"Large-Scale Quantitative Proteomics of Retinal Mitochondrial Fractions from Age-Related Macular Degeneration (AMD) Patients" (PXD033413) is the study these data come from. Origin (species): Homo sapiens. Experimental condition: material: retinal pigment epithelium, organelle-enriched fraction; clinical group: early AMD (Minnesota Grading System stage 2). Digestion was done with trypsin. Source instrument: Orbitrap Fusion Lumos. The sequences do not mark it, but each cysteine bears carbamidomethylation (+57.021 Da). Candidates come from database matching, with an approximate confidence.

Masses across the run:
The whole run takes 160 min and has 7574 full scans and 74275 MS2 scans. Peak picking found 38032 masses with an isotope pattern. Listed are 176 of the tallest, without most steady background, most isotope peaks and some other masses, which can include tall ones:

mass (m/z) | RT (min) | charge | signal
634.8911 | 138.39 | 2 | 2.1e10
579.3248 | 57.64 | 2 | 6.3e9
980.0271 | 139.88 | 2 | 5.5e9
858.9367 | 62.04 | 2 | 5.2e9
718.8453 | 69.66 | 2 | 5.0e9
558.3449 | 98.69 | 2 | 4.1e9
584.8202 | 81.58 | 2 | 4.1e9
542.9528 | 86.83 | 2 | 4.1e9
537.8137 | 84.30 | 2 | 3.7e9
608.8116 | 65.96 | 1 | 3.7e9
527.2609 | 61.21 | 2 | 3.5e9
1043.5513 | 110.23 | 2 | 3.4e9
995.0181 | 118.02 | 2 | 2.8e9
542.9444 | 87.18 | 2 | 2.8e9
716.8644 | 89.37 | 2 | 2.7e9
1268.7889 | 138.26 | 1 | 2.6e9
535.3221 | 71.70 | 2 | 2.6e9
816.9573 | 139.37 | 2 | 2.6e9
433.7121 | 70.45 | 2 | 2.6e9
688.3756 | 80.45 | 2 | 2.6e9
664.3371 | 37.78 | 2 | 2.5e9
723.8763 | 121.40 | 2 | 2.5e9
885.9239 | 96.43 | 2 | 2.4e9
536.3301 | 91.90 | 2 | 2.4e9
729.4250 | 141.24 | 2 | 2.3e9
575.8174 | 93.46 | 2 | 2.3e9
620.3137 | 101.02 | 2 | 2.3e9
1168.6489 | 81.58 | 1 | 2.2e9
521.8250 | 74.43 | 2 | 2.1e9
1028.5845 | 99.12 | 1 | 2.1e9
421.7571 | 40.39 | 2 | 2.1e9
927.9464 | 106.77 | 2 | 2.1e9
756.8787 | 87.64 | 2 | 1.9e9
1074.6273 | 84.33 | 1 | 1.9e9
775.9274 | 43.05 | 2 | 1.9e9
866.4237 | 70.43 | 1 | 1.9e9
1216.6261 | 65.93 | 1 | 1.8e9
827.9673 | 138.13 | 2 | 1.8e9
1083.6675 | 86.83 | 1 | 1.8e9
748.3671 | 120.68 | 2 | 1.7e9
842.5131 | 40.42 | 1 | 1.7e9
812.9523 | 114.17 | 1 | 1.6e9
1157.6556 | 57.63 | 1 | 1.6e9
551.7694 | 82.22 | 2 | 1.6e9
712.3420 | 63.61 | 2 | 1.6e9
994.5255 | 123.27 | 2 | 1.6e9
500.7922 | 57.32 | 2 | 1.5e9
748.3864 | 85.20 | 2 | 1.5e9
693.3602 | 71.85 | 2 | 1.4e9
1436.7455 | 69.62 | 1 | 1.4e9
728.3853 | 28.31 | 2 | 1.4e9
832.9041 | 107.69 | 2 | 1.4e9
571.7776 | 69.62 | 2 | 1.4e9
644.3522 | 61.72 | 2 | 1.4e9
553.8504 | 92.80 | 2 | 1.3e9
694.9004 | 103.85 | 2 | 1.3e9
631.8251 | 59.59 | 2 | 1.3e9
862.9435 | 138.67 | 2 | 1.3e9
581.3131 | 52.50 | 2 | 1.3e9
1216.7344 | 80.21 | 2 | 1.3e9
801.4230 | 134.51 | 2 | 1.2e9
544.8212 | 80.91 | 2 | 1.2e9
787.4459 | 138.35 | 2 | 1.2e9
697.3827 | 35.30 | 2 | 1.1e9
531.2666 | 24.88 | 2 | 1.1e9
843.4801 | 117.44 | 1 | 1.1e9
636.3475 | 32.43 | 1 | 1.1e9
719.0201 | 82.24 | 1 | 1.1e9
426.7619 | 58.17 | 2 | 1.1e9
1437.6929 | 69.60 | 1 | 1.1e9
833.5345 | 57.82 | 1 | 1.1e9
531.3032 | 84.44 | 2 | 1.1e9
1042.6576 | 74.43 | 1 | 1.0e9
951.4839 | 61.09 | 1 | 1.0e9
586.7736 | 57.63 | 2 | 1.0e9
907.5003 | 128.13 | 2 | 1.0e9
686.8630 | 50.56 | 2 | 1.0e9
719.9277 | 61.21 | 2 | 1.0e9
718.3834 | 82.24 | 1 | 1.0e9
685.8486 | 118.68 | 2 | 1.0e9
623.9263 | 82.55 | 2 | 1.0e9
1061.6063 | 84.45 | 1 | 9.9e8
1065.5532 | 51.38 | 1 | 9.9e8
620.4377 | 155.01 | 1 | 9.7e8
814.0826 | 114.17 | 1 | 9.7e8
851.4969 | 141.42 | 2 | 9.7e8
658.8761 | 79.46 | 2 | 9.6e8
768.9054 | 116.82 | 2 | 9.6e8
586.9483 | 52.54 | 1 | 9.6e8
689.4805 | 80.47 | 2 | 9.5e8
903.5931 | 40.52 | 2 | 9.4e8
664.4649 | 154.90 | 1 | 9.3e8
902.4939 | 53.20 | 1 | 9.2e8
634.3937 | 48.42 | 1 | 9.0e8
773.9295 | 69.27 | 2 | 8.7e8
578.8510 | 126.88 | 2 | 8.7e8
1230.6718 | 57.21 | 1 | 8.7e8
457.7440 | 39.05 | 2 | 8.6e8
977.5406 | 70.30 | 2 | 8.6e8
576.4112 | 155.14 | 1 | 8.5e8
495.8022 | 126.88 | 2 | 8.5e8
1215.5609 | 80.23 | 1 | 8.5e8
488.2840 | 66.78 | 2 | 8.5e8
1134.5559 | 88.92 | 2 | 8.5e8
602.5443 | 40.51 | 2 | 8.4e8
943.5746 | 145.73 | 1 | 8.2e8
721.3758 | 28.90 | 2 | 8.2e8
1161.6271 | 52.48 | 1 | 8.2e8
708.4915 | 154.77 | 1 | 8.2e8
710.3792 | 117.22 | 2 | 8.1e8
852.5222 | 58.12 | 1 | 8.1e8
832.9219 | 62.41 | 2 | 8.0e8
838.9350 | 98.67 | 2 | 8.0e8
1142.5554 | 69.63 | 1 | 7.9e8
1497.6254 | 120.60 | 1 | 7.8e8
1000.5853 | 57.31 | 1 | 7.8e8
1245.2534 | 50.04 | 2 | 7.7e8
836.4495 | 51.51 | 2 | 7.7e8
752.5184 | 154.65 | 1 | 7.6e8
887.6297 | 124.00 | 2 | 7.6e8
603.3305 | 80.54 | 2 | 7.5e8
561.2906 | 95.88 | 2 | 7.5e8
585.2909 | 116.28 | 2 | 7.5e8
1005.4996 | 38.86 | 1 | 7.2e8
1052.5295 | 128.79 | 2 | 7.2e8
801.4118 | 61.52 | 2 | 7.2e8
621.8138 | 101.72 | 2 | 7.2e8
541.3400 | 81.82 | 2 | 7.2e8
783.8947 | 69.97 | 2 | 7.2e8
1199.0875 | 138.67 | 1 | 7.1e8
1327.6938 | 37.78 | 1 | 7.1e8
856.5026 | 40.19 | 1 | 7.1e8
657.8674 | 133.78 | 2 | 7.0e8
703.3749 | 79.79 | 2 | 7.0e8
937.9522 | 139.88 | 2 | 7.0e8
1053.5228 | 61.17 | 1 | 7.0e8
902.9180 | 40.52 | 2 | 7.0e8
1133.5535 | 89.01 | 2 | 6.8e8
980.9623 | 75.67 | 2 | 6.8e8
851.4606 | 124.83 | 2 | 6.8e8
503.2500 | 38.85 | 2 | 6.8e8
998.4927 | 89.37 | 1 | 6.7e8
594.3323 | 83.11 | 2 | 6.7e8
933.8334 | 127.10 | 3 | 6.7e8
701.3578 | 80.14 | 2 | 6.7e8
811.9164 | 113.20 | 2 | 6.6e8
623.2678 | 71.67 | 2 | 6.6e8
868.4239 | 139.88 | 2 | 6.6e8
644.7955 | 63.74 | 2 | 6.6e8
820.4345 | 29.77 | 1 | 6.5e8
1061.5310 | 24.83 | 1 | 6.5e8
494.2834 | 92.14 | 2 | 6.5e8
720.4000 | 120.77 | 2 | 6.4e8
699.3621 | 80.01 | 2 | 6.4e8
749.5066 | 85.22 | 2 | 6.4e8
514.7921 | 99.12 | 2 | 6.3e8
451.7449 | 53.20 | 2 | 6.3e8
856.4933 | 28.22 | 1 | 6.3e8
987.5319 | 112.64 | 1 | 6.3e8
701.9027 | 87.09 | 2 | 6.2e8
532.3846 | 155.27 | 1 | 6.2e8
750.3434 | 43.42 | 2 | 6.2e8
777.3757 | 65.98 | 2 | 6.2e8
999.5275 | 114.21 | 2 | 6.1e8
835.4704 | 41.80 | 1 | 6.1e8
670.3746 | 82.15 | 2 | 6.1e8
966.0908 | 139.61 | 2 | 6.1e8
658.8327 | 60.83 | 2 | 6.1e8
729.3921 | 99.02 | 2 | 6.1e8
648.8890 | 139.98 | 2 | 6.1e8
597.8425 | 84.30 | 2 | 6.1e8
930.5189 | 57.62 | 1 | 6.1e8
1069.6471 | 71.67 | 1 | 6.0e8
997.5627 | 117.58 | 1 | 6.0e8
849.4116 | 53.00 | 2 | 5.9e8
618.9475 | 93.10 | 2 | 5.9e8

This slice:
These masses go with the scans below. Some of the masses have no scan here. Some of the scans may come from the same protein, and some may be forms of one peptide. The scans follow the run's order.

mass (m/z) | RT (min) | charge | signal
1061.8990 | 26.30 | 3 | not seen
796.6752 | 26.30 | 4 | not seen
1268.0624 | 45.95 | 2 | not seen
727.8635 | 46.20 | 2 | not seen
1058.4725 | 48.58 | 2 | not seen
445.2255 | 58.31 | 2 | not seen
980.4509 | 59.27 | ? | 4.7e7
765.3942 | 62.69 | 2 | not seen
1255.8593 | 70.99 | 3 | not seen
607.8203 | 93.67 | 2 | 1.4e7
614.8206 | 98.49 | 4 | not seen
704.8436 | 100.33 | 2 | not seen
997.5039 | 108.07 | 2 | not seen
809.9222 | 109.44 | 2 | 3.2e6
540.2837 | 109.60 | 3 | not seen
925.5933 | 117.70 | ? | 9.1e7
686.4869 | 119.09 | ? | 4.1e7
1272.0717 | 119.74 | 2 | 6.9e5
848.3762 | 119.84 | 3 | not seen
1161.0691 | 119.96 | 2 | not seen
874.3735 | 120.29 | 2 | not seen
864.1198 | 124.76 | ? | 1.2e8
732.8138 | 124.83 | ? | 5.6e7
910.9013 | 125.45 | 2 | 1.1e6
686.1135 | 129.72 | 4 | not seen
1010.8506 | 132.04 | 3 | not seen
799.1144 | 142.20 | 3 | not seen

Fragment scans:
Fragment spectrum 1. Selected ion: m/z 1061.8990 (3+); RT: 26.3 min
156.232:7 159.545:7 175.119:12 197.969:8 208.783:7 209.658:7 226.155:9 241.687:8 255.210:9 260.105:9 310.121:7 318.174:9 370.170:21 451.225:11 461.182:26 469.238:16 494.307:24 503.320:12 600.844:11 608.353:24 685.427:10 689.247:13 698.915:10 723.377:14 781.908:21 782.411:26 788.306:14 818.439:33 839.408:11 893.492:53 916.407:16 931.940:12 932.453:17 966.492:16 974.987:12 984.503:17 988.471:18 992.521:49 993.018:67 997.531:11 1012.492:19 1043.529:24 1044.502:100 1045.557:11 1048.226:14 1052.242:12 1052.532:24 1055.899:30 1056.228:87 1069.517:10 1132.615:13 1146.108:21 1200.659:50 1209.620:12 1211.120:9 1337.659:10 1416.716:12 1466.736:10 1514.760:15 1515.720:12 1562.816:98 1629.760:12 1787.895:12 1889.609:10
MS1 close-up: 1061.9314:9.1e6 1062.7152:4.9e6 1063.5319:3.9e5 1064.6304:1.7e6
Peak labels: 175.119 y1 +R | 893.492 y8 | 1200.659 y11 +AHV | 1787.895 y18 | 600.844 b10 2+ | 698.915 b12 2+ +PV | 992.521 b19 2+ | 1146.108 b22 2+ +AHV | 1055.899 prec-H2O 3+ | 1056.228 prec-NH3 3+ | 993.018 b19 2+ 13C
Call: RPVRPHTVEKPVPSSSGGDAHVPHGSQVIR
Estimated confidence: tentative
Source protein: Presequence protease, mitochondrial (PITRM1, Q5JRX3), if the peptide is right

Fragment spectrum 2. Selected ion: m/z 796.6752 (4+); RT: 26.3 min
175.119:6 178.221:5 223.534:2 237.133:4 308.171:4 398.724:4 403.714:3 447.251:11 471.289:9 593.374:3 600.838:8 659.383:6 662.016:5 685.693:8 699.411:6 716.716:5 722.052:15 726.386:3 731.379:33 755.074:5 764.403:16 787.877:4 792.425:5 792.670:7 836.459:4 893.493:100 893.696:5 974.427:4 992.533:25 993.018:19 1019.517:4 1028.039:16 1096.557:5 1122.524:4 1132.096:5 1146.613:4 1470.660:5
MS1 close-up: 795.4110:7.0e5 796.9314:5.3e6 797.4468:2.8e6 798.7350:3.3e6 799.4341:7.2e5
Peak labels: 175.119 y1 +R | 659.383 y6 | 398.724 y7 2+ +H | 893.493 y8 +P | 447.251 y8 2+ | 600.838 y11 2+ +AHV | 662.016 b19 3+ | 1028.039 b20 2+ +A | 685.693 b20 3+ | 731.379 b21 3+ +H | 764.403 b22 3+ +V | 237.133 b2-NH3 | 1019.517 b20-NH3 2+ | 792.425 prec-NH3 4+ | 308.171 internal-AHV | 792.670 prec-NH3 4+ 13C
Call: RPVRPHTVEKPVPSSSGGDAHVPHGSQVIR
Estimated confidence: tentative
Source protein: Presequence protease, mitochondrial (PITRM1, Q5JRX3), if the peptide is right

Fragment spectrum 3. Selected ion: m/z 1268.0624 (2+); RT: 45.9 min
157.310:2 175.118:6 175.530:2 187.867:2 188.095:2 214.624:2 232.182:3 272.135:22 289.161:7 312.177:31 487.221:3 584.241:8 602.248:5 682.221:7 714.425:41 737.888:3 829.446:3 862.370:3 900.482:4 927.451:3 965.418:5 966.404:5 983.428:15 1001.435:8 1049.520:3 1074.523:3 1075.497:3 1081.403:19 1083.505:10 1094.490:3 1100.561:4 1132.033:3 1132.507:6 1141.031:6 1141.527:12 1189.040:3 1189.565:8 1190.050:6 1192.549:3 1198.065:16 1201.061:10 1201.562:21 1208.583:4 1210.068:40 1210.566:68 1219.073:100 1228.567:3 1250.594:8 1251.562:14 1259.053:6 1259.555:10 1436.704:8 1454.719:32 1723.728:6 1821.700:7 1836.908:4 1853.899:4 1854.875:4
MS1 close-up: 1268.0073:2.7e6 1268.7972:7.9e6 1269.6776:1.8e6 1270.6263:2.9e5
Peak labels: 175.118 y1 +R | 714.425 y7 | 829.446 y8 +D | 900.482 y9 +A | 1100.561 y11 +AE | 1454.719 y15 | 1853.899 y19 | 927.451 y19 2+ | 1132.507 y23 2+ | 272.135 b2 +RD | 682.221 b6 | 1081.403 b10 | 1821.700 b18 | 1436.704 y15-H2O | 1083.505 y23-H3PO4 2+ | 1141.031 y24-H3PO4 2+ | 584.241 b6-H3PO4 | 983.428 b10-H3PO4 | 1723.728 b18-H3PO4 | 862.370 b18-H3PO4 2+ | 1132.033 b24-H3PO4 2+ | 1219.073 prec-H3PO4 2+ | 1259.053 prec-H2O 2+ | 1259.555 prec-NH3 2+ | 1141.527 y24-H3PO4 2+ 13C
Call: RDS(ph)AGDRAGDAPGEAEADGAGLQLR
Estimated confidence: fairly confident
Source protein: Monocarboxylate transporter 3 (SLC16A8, O95907)

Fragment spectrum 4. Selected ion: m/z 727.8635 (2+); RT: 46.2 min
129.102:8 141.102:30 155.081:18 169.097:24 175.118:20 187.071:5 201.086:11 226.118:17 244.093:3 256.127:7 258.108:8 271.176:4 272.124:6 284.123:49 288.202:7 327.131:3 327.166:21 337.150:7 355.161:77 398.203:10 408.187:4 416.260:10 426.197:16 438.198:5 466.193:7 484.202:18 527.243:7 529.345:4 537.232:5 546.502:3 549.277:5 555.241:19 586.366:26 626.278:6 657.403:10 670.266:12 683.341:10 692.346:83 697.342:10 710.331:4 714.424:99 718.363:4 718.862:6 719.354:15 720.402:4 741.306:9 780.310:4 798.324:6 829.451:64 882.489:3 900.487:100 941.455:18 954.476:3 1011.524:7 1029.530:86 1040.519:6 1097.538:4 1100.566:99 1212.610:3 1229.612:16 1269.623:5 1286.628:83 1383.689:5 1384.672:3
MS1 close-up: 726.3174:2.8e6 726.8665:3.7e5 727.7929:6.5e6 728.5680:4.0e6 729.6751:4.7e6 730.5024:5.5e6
Relative to scan 3, this peptide measures about 1080.40 Da lighter. The peaks in common include that scan's y1, y7, y8, y9 and y11. Moved by the same mass: scan 3's b18 to 741.306 (b8 here).
Peak labels: 175.118 y1 +R | 288.202 y2 +L | 416.260 y3 +Q | 529.345 y4 +L | 586.366 y5 +G | 657.403 y6 +A | 714.424 y7 +G | 829.451 y8 +D | 900.487 y9 +A | 1029.530 y10 +E | 1100.566 y11 +A | 1229.612 y12 +E | 1286.628 y13 +G | 1383.689 y14 +P | 692.346 y14 2+ | 169.097 b2 +AP | 226.118 b3 +G | 355.161 b4 +E | 426.197 b5 +A | 555.241 b6 +E | 626.278 b7 +A | 741.306 b8 +D | 798.324 b9 +G | 271.176 y2-NH3 | 1011.524 y10-H2O | 683.341 y14-H2O 2+ | 337.150 b4-H2O | 408.187 b5-H2O | 537.232 b6-H2O | 780.310 b9-H2O | 141.102 a2 | 327.166 a4 | 398.203 a5 | 527.243 a6 | 718.862 prec-H2O 2+ | 719.354 prec-NH3 2+ | 155.081 internal-PG | 187.071 internal-GE | 201.086 internal-EA | 244.093 internal-ADG | 258.108 internal-GEA | 272.124 internal-AEA | 284.123 internal-PGE | 484.202 internal-PGEAE
Call: APGEAEADGAGLQLR
Estimated confidence: confident
Source protein: Monocarboxylate transporter 3 (SLC16A8, O95907)

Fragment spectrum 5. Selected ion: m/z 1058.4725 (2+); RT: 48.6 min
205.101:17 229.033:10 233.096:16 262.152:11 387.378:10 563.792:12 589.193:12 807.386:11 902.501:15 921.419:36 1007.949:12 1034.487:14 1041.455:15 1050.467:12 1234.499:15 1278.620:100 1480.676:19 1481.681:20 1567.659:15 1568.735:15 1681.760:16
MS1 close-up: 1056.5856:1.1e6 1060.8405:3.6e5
Peak labels: 262.152 y2 +SR | 807.386 y7 | 921.419 y8 +N | 1034.487 y9 +L | 1278.620 y11 +PF | 1480.676 y13 +SD | 1681.760 y15 +NS | 1007.949 y18 2+ +MTT | 233.096 b2 +TM | 205.101 a2 | 1481.681 y13 13C
Call: TMTTNSSDPFLNSGTYHSR
Estimated confidence: confident
Source protein: Transcriptional coactivator YAP1 (YAP1, P46937)

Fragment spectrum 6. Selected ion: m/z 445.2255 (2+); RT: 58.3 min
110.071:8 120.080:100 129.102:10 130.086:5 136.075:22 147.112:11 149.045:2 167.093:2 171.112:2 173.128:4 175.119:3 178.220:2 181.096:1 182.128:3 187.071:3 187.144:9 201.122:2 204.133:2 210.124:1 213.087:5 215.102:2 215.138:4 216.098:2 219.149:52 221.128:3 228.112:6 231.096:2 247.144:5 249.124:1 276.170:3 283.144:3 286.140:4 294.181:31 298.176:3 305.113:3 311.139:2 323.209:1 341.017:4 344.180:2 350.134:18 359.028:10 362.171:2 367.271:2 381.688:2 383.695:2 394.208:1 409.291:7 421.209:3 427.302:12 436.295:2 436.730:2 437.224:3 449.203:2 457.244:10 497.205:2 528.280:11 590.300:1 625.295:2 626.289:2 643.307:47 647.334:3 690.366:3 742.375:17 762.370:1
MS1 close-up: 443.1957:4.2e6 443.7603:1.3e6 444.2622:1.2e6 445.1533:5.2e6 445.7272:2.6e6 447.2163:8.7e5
Peak labels: 147.112 y1 +K | 294.181 y2 +F | 457.244 y3 +Y | 528.280 y4 +A | 643.307 y5 +D | 742.375 y6 +V | 247.144 b2 +FV | 362.171 b3 +D | 129.102 y1-H2O | 130.086 y1-NH3 | 276.170 y2-H2O | 625.295 y5-H2O | 219.149 a2 | 187.071 internal-DA | 215.102 internal-VD | 283.144 internal-YF-CO | 286.140 internal-VDA | 311.139 internal-YF | 350.134 internal-DAY | 449.203 internal-VDAY | 497.205 internal-DAYF | 120.080 F immonium | 136.075 Y immonium
Call: FVDAYFK
Estimated confidence: confident
Source protein: Acetyl-coenzyme A synthetase 2-like, mitochondrial (ACSS1, Q9NUB1)

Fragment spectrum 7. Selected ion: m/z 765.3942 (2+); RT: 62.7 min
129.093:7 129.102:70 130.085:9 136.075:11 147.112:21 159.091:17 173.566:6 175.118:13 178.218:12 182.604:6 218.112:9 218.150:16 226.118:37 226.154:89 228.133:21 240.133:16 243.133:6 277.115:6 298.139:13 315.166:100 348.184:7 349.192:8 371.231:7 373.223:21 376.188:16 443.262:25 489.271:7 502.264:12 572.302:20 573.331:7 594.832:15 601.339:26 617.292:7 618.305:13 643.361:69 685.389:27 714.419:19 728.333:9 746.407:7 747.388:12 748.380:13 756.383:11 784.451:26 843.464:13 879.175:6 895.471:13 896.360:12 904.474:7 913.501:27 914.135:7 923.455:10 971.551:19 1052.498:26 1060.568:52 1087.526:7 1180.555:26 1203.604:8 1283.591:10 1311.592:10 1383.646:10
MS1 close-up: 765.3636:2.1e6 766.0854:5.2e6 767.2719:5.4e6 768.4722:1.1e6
Peak labels: 218.112 y2 +QA | 315.166 y3 +P | 443.262 y4 +K | 572.302 y5 +E | 685.389 y6 +I | 784.451 y7 +V | 913.501 y8 +E | 1060.568 y9 +F | 594.832 y10 2+ +K | 643.361 y11 2+ +P | 617.292 b5 | 1087.526 b9 | 298.139 y3-NH3 | 728.333 b6-H2O | 756.383 prec-H2O 2+ | 371.231 internal-IEK | 373.223 internal-PKF | 376.188 internal-FEV | 489.271 internal-FEVI | 502.264 internal-PKFE | 714.419 internal-PKFEVI
Call: EDPKFEVIEKPQA
Estimated confidence: confident
Source protein: ATP synthase peripheral stalk subunit F6, mitochondrial (ATP5PF, P18859)

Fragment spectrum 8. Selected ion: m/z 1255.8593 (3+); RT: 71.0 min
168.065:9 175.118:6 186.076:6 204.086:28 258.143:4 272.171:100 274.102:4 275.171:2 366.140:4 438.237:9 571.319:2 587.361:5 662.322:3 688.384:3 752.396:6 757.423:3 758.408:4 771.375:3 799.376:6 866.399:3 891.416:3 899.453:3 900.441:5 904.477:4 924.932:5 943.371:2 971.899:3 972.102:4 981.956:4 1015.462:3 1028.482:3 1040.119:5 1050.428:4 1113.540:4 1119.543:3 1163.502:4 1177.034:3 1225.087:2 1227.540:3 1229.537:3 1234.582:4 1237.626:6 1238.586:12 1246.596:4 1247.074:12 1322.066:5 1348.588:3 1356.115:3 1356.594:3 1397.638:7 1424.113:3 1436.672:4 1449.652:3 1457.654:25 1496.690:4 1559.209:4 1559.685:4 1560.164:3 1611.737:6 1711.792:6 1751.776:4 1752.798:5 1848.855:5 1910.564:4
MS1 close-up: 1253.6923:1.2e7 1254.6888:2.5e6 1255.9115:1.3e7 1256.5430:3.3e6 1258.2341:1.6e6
Peak labels: none
Call: unidentified

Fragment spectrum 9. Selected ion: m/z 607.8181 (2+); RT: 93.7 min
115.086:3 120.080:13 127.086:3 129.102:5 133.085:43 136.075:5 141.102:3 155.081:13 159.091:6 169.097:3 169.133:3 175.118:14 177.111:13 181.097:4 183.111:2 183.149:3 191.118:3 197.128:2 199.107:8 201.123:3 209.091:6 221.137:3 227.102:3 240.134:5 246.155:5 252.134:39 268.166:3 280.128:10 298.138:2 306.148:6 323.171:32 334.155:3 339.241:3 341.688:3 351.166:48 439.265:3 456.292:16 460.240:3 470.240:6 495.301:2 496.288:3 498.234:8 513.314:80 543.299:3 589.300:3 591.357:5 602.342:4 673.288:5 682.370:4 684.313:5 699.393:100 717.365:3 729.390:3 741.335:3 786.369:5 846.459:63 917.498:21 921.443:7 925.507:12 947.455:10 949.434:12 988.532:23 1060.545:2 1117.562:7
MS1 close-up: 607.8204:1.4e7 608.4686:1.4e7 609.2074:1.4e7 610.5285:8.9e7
Peak labels: 175.118 y1 +R | 246.155 y2 +A | 456.292 y4 +PL | 513.314 y5 +G | 699.393 y6 +W | 846.459 y7 +F | 917.498 y8 +A | 988.532 y9 +A | 543.299 y10 2+ +P | 227.102 b2 +EP | 298.138 b3 +A | 439.265 y4-NH3 | 496.288 y5-NH3 | 682.370 y6-NH3 | 341.688 y6-NH3 2+ | 209.091 b2-H2O | 280.128 b3-H2O | 351.166 b4-H2O | 498.234 b5-H2O | 684.313 b6-H2O | 741.335 b7-H2O | 199.107 a2 | 127.086 internal-GP-CO | 141.102 internal-PA-CO | 155.081 internal-GP | 169.097 internal-PA | 240.134 internal-PAA | 268.166 internal-GPL | 334.155 internal-FW | 120.080 F immonium | 159.091 W immonium
Call: EPAAFWGPLAR
Estimated confidence: confident
Source protein: Acetyl-coenzyme A synthetase 2-like, mitochondrial (ACSS1, Q9NUB1)

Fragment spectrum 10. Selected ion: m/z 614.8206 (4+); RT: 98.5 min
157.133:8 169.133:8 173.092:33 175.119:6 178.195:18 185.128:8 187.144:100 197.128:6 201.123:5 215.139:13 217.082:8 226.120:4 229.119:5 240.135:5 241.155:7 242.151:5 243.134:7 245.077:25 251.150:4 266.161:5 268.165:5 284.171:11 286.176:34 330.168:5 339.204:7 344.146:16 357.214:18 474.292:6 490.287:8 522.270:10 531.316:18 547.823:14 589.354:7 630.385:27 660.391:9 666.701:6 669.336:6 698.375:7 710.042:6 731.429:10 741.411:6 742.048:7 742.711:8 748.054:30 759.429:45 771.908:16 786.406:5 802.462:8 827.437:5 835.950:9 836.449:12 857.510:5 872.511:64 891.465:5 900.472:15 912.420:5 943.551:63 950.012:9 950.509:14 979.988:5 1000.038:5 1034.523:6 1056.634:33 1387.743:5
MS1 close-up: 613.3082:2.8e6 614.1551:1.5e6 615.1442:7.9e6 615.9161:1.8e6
Peak labels: 284.171 y2 +HK | 547.823 y9 2+ | 771.908 y13 2+ | 835.950 y14 2+ +K | 900.472 y15 2+ +E | 950.012 y16 2+ +V | 666.701 y17 3+ +V | 748.054 y19 3+ +DE | 215.139 b2 +TI | 330.168 b3 +D | 786.406 b7 | 266.161 y2-H2O | 827.437 y14-NH3 2+ | 891.465 y15-H2O 2+ | 197.128 b2-H2O | 187.144 a2 | 339.204 internal-VEK-H2O | 344.146 internal-DEV | 357.214 internal-VEK | 836.449 y14 2+ 13C | 950.509 y16 2+ 13C
Call: TIDEVVEKGFEDDRIEALLHK
Estimated confidence: fairly confident
Source protein: Presequence protease, mitochondrial (PITRM1, Q5JRX3)

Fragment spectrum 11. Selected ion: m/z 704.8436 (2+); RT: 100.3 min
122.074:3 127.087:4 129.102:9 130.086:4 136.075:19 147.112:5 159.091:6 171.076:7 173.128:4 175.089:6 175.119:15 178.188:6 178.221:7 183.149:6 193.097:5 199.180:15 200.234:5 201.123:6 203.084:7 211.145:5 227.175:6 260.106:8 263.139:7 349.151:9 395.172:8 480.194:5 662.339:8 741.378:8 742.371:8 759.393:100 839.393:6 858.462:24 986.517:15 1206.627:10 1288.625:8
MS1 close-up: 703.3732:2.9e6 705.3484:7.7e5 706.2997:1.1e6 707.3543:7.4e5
Peak labels: 175.119 y1 +R | 662.339 y5 | 759.393 y6 +P | 858.462 y7 +V | 986.517 y8 +Q | 203.084 b2 +AM | 260.106 b3 +G | 742.371 y6-NH3 | 175.089 a2 | 349.151 internal-GYQ | 480.194 internal-MGYQ | 136.075 Y immonium | 159.091 W immonium
Call: AMGYQVPPFGWR
Estimated confidence: confident
Source protein: Non-lysosomal glucosylceramidase (GBA2, Q9HCG7)

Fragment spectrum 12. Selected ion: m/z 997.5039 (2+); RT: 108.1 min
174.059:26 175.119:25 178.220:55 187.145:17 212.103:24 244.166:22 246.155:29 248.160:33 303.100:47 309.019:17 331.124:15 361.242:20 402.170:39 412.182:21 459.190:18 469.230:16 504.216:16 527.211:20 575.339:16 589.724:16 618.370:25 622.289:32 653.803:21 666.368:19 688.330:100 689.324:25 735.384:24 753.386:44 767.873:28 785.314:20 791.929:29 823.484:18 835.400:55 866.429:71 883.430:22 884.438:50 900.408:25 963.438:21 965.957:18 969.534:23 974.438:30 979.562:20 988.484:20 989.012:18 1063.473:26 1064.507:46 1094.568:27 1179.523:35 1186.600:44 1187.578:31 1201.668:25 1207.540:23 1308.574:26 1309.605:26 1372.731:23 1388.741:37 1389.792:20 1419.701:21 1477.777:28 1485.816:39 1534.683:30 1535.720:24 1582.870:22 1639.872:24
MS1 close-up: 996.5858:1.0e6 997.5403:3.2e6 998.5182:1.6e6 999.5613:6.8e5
Peak labels: 248.160 y2 +TK | 361.242 y3 +I | 575.339 y5 +DV | 1372.731 y12 | 622.289 b5 | 900.408 b7 +MF | 1063.473 b8 +Y | 1207.540 b10 +SG | 653.803 b11 2+ +V | 1419.701 b12 +I | 1534.683 b13 +D | 988.484 prec-H2O 2+ | 989.012 prec-NH3 2+
Call: LQDQHMFYSGVIDVITK
Estimated confidence: confident
Source protein: Solute carrier family 25 member 32 (SLC25A32, Q9H2D1)

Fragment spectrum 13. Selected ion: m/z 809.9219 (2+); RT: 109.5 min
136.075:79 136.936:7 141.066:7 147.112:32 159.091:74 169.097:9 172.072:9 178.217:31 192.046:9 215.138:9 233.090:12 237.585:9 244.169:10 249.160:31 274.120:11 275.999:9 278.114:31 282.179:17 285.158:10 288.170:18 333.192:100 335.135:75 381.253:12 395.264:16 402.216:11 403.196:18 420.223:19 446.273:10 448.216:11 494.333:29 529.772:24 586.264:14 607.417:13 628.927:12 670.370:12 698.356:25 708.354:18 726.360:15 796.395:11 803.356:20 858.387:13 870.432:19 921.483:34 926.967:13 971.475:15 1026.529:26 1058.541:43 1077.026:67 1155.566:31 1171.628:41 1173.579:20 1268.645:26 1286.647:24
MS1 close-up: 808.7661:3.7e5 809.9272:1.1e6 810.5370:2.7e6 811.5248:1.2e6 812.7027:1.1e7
Peak labels: 147.112 y1 +K | 333.192 y2 +W | 446.273 y3 +I | 921.483 y7 | 1058.541 y8 +H | 529.772 y8 2+ | 1171.628 y9 +L | 278.114 b2 +YN | 335.135 b3 +G | 448.216 b4 +I | 698.356 b6 +LH | 858.387 b7 +C | 971.475 b8 +L | 1173.579 b10 +TT | 1286.647 b11 +I | 1155.566 b10-H2O | 1268.645 b11-H2O | 420.223 a4 | 172.072 internal-NG | 215.138 internal-LT | 274.120 internal-CL | 136.075 Y immonium | 159.091 W immonium
Call: YNGILHCLTTIWK
Estimated confidence: confident
Source protein: Solute carrier family 25 member 32 (SLC25A32, Q9H2D1)

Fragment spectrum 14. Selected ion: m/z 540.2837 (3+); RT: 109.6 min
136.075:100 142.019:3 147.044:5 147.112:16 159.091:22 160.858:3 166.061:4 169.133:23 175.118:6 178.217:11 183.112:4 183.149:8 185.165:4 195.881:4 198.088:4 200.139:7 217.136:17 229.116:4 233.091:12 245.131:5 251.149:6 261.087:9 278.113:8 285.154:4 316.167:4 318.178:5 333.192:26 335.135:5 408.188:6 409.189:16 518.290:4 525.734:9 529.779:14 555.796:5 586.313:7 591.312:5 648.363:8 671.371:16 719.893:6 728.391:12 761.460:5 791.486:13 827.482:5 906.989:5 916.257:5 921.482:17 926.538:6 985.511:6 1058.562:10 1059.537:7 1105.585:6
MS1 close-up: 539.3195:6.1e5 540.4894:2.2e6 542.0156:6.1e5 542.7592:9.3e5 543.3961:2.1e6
The same neutral mass as scan 13, in a different charge state and at about the same time. Shared peaks include that scan's b2, b3, y1, y2, y7, y8 and y8 2+.
Peak labels: 147.112 y1 +K | 333.192 y2 +W | 648.363 y5 +TTI | 761.460 y6 +L | 921.482 y7 +C | 1058.562 y8 +H | 529.779 y8 2+ | 586.313 y9 2+ +L | 671.371 y11 2+ +GI | 728.391 y12 2+ +N | 278.113 b2 +YN | 335.135 b3 +G | 316.167 y2-NH3 | 719.893 y12-NH3 2+ | 261.087 b2-NH3 | 251.149 internal-LH | 285.154 internal-NGI | 136.075 Y immonium | 159.091 W immonium
Call: YNGILHCLTTIWK
Estimated confidence: confident
Source protein: Solute carrier family 25 member 32 (SLC25A32, Q9H2D1)

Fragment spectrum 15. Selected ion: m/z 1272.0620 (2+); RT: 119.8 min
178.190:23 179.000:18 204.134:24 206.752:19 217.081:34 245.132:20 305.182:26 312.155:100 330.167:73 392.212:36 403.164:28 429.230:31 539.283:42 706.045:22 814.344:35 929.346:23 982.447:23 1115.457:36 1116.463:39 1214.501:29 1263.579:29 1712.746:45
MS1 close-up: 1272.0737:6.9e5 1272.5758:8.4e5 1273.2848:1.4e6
Peak labels: 204.134 y2 +GK | 305.182 y3 +T | 392.212 y4 +S | 539.283 y5 +F | 814.344 y7 +CD | 1115.457 y9 +WD | 1214.501 y10 +V | 1712.746 y14 | 217.081 b2 +DT | 330.167 b3 +L | 429.230 b4 +V | 312.155 b3-H2O | 403.164 internal-WDT | 1116.463 y9 13C
Call: DTLVWDTPYHTVWDCDFSTGK
Estimated confidence: confident
Source protein: Acetyl-coenzyme A synthetase 2-like, mitochondrial (ACSS1, Q9NUB1)

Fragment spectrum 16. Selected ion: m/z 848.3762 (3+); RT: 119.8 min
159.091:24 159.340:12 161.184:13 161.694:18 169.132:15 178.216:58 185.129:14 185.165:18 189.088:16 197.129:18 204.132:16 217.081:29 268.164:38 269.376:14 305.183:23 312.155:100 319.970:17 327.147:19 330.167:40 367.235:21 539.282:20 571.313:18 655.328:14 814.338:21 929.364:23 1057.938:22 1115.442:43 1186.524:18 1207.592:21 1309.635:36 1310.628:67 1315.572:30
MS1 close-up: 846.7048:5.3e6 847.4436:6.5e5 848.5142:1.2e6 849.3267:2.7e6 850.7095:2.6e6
The same neutral mass as scan 15, in a different charge state and at about the same time. Shared peaks include scan 15's b2, b3, y2, y3, y5, y7 and y9.
Peak labels: 204.132 y2 +GK | 305.183 y3 +T | 539.282 y5 +FS | 814.338 y7 +CD | 929.364 y8 +D | 1115.442 y9 +W | 1315.572 y11 +TV | 1057.938 y17 2+ | 217.081 b2 +DT | 330.167 b3 +L | 312.155 b3-H2O | 189.088 a2 | 159.091 W immonium
Call: DTLVWDTPYHTVWDCDFSTGK
Estimated confidence: confident
Source protein: Acetyl-coenzyme A synthetase 2-like, mitochondrial (ACSS1, Q9NUB1)

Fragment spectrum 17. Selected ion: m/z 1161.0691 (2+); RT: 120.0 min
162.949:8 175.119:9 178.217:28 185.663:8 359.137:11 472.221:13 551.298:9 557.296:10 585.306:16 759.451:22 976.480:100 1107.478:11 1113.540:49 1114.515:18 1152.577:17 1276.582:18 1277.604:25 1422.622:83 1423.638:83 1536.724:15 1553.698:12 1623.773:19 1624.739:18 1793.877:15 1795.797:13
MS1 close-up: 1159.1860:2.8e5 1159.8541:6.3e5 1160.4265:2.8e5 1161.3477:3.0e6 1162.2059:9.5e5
Peak labels: 175.119 y1 +R | 551.298 y4 +YNV | 976.480 y8 | 1113.540 y9 +H | 1276.582 y10 +Y | 1623.773 y13 +AEF | 1793.877 y15 +GL | 585.306 b5 | 1152.577 prec-NH3 2+ | 359.137 internal-DWG | 472.221 internal-IDWG
Call: LIDWGLAEFYHPAQEYNVR
Estimated confidence: fairly confident
Source protein: Casein kinase II subunit alpha' (CSNK2A2, P19784)

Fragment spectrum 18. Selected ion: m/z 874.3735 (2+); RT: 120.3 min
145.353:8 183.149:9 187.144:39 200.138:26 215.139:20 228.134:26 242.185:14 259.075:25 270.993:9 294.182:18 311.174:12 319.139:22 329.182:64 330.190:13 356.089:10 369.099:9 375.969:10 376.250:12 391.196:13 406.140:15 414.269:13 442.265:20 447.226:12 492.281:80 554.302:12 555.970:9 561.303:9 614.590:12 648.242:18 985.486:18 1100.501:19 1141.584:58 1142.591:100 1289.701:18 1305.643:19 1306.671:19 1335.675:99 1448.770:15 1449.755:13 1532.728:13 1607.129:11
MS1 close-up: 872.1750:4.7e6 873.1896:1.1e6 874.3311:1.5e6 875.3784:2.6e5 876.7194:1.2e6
Peak labels: 294.182 y2 +FK | 492.281 y4 +PT | 985.486 y8 | 1100.501 y9 +D | 259.075 b2 +(pyro)-QM(ox) | 406.140 b3 +F | 648.242 b6 +GNA
Call: (pyro)-QM(ox)FGNADMNTFPTFK
Estimated confidence: fairly confident
Source protein: ATP synthase peripheral stalk subunit F6, mitochondrial (ATP5PF, P18859)

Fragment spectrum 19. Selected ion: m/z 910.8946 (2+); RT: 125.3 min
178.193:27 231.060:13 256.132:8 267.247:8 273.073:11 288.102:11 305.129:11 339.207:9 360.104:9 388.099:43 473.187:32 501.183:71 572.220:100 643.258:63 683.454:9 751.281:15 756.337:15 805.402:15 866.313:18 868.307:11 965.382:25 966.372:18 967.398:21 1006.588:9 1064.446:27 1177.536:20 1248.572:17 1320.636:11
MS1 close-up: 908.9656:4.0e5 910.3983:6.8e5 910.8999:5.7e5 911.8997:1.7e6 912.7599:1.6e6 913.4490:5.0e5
Peak labels: none
Call: unknown

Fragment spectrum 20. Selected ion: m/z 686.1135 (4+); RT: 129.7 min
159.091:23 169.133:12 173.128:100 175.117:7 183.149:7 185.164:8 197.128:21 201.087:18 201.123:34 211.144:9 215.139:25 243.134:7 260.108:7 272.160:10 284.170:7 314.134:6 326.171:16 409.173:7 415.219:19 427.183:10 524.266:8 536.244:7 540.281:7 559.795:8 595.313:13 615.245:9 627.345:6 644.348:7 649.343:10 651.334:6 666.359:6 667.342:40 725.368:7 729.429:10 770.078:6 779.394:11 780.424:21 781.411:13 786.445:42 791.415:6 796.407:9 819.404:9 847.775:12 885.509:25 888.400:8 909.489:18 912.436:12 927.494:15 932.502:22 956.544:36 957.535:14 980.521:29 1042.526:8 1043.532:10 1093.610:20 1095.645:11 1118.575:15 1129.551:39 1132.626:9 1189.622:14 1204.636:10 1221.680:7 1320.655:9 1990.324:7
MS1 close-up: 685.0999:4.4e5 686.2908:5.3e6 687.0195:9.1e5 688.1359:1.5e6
Peak labels: 284.170 y2 +HK | 540.281 y4 +QQ | 796.407 y6 +QQ | 909.489 y7 +L | 980.521 y8 +A | 1093.610 y9 +L | 1221.680 y10 +Q | 847.775 y21 3+ | 201.123 b2 +SL | 272.160 b3 +A | 819.404 b7 | 932.502 b8 +L | 1132.626 b10 +SI | 1204.636 y10-NH3 | 173.128 a2 | 159.091 W immonium
Call: SLAYMRPLSIWAMQLALQQQQHK
Estimated confidence: confident
Source protein: Non-lysosomal glucosylceramidase (GBA2, Q9HCG7)

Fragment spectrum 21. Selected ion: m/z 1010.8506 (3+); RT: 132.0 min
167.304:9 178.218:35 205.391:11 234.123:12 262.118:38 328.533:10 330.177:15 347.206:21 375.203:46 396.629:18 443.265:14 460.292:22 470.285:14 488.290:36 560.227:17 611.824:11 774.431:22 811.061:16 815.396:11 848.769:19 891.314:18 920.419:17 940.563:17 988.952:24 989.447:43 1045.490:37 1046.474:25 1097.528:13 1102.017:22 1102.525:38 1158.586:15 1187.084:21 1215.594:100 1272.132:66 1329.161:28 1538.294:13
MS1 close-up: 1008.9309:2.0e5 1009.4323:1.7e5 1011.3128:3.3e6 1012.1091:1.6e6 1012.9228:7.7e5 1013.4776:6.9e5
Peak labels: 774.431 y8 | 920.419 y17 2+ | 988.952 y18 2+ +H | 1045.490 y19 2+ +L | 1102.017 y20 2+ +L | 1158.586 y21 2+ +L | 1187.084 y22 2+ +G | 1215.594 y23 2+ +G | 1272.132 y24 2+ +L | 262.118 b3 +GGF | 375.203 b4 +L | 488.290 b5 +L | 470.285 b5-H2O | 234.123 a3 | 347.206 a4 | 460.292 a5 | 989.447 y18 2+ 13C | 1102.525 y20 2+ 13C
Call: GGFLLLGGLLLHCCACGAVMRPPPGPGPR
Estimated confidence: fairly confident
Source protein: Monocarboxylate transporter 3 (SLC16A8, O95907)

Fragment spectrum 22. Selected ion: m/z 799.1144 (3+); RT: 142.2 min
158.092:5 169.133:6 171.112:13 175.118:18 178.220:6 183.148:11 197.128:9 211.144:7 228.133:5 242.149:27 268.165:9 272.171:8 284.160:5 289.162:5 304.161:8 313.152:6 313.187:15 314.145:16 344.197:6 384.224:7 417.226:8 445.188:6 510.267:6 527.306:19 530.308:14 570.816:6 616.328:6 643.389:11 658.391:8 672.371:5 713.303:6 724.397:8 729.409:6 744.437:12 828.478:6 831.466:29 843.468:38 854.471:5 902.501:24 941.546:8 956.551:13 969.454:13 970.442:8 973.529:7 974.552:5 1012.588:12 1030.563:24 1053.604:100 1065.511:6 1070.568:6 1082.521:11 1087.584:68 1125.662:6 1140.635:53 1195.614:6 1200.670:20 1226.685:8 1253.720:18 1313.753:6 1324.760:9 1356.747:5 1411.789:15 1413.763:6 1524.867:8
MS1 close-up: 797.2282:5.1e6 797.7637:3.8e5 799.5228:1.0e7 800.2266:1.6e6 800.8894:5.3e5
Peak labels: 175.118 y1 +R | 304.161 y2 +E | 658.391 y5 +QLL | 843.468 y7 +GQ | 956.551 y8 +L | 1053.604 y9 +P | 527.306 y9 2+ | 1140.635 y10 +S | 570.816 y10 2+ | 1253.720 y11 +L | 1324.760 y12 +A | 1411.789 y13 +S | 1524.867 y14 +L | 171.112 b2 +GL | 242.149 b3 +A | 313.187 b4 +A | 384.224 b5 +A | 724.397 b9 | 158.092 y1-NH3 | 510.267 b7-H2O | 169.133 internal-PV-CO | 183.148 internal-PL-CO | 197.128 internal-PV | 211.144 internal-PL | 268.165 internal-PLG | 284.160 internal-SPV | 313.152 internal-AGSP | 314.145 internal-GQQ | 344.197 internal-PVF
Call: GLAAAGSPVFLSALSPLGQQLLER
Estimated confidence: confident
Source protein: Monocarboxylate transporter 3 (SLC16A8, O95907)

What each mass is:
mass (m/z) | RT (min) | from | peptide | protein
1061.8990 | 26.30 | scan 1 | RPVRPHTVEKPVPSSSGGDAHVPHGSQVIR (uncertain) | PITRM1, if the peptide is right
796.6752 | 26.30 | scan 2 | RPVRPHTVEKPVPSSSGGDAHVPHGSQVIR (uncertain) | PITRM1, if the peptide is right
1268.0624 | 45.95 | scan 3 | RDS(ph)AGDRAGDAPGEAEADGAGLQLR | SLC16A8
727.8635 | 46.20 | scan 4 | APGEAEADGAGLQLR | SLC16A8
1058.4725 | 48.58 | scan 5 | TMTTNSSDPFLNSGTYHSR | YAP1
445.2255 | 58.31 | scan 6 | FVDAYFK | ACSS1
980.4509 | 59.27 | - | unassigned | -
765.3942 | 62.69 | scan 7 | EDPKFEVIEKPQA | ATP5PF
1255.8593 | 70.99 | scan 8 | unassigned | -
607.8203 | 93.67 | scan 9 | EPAAFWGPLAR | ACSS1
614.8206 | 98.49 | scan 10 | TIDEVVEKGFEDDRIEALLHK | PITRM1
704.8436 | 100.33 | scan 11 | AMGYQVPPFGWR | GBA2
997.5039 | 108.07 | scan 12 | LQDQHMFYSGVIDVITK | SLC25A32
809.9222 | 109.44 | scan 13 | YNGILHCLTTIWK | SLC25A32
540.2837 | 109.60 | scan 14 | YNGILHCLTTIWK | SLC25A32
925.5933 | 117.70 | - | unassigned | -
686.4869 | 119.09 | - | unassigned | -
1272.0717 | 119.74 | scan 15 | DTLVWDTPYHTVWDCDFSTGK | ACSS1
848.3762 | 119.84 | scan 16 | DTLVWDTPYHTVWDCDFSTGK | ACSS1
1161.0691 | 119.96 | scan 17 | LIDWGLAEFYHPAQEYNVR | CSNK2A2
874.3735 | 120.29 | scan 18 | (pyro)-QM(ox)FGNADMNTFPTFK | ATP5PF
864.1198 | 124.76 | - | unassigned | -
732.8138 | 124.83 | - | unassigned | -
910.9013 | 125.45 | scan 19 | unassigned | -
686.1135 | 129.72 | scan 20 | SLAYMRPLSIWAMQLALQQQQHK | GBA2
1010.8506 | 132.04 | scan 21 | GGFLLLGGLLLHCCACGAVMRPPPGPGPR | SLC16A8
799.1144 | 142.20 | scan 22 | GLAAAGSPVFLSALSPLGQQLLER | SLC16A8

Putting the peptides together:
- Scans 3, 4, 21 and 22: 4 peptides of Monocarboxylate transporter 3 (SLC16A8, O95907). These scans cover residues 147-170, 175-203 and 206-230 of its 504 residues.
- Scans 6, 9, 15 and 16: 3 peptides of Acetyl-coenzyme A synthetase 2-like, mitochondrial (ACSS1, Q9NUB1). These scans cover residues 68-99 and 517-523 of its 689 residues.
- Scans 7 and 18: 2 peptides of ATP synthase peripheral stalk subunit F6, mitochondrial (ATP5PF, P18859). These scans cover residues 80-94 and 96-108 of its 108 residues.
- Scans 11 and 20: 2 peptides of Non-lysosomal glucosylceramidase (GBA2, Q9HCG7). These scans cover residues 76-87 and 874-896 of its 927 residues.
- Scans 12, 13 and 14: 2 peptides of Solute carrier family 25 member 32 (SLC25A32, Q9H2D1). These scans cover residues 62-74 and 252-268 of its 315 residues.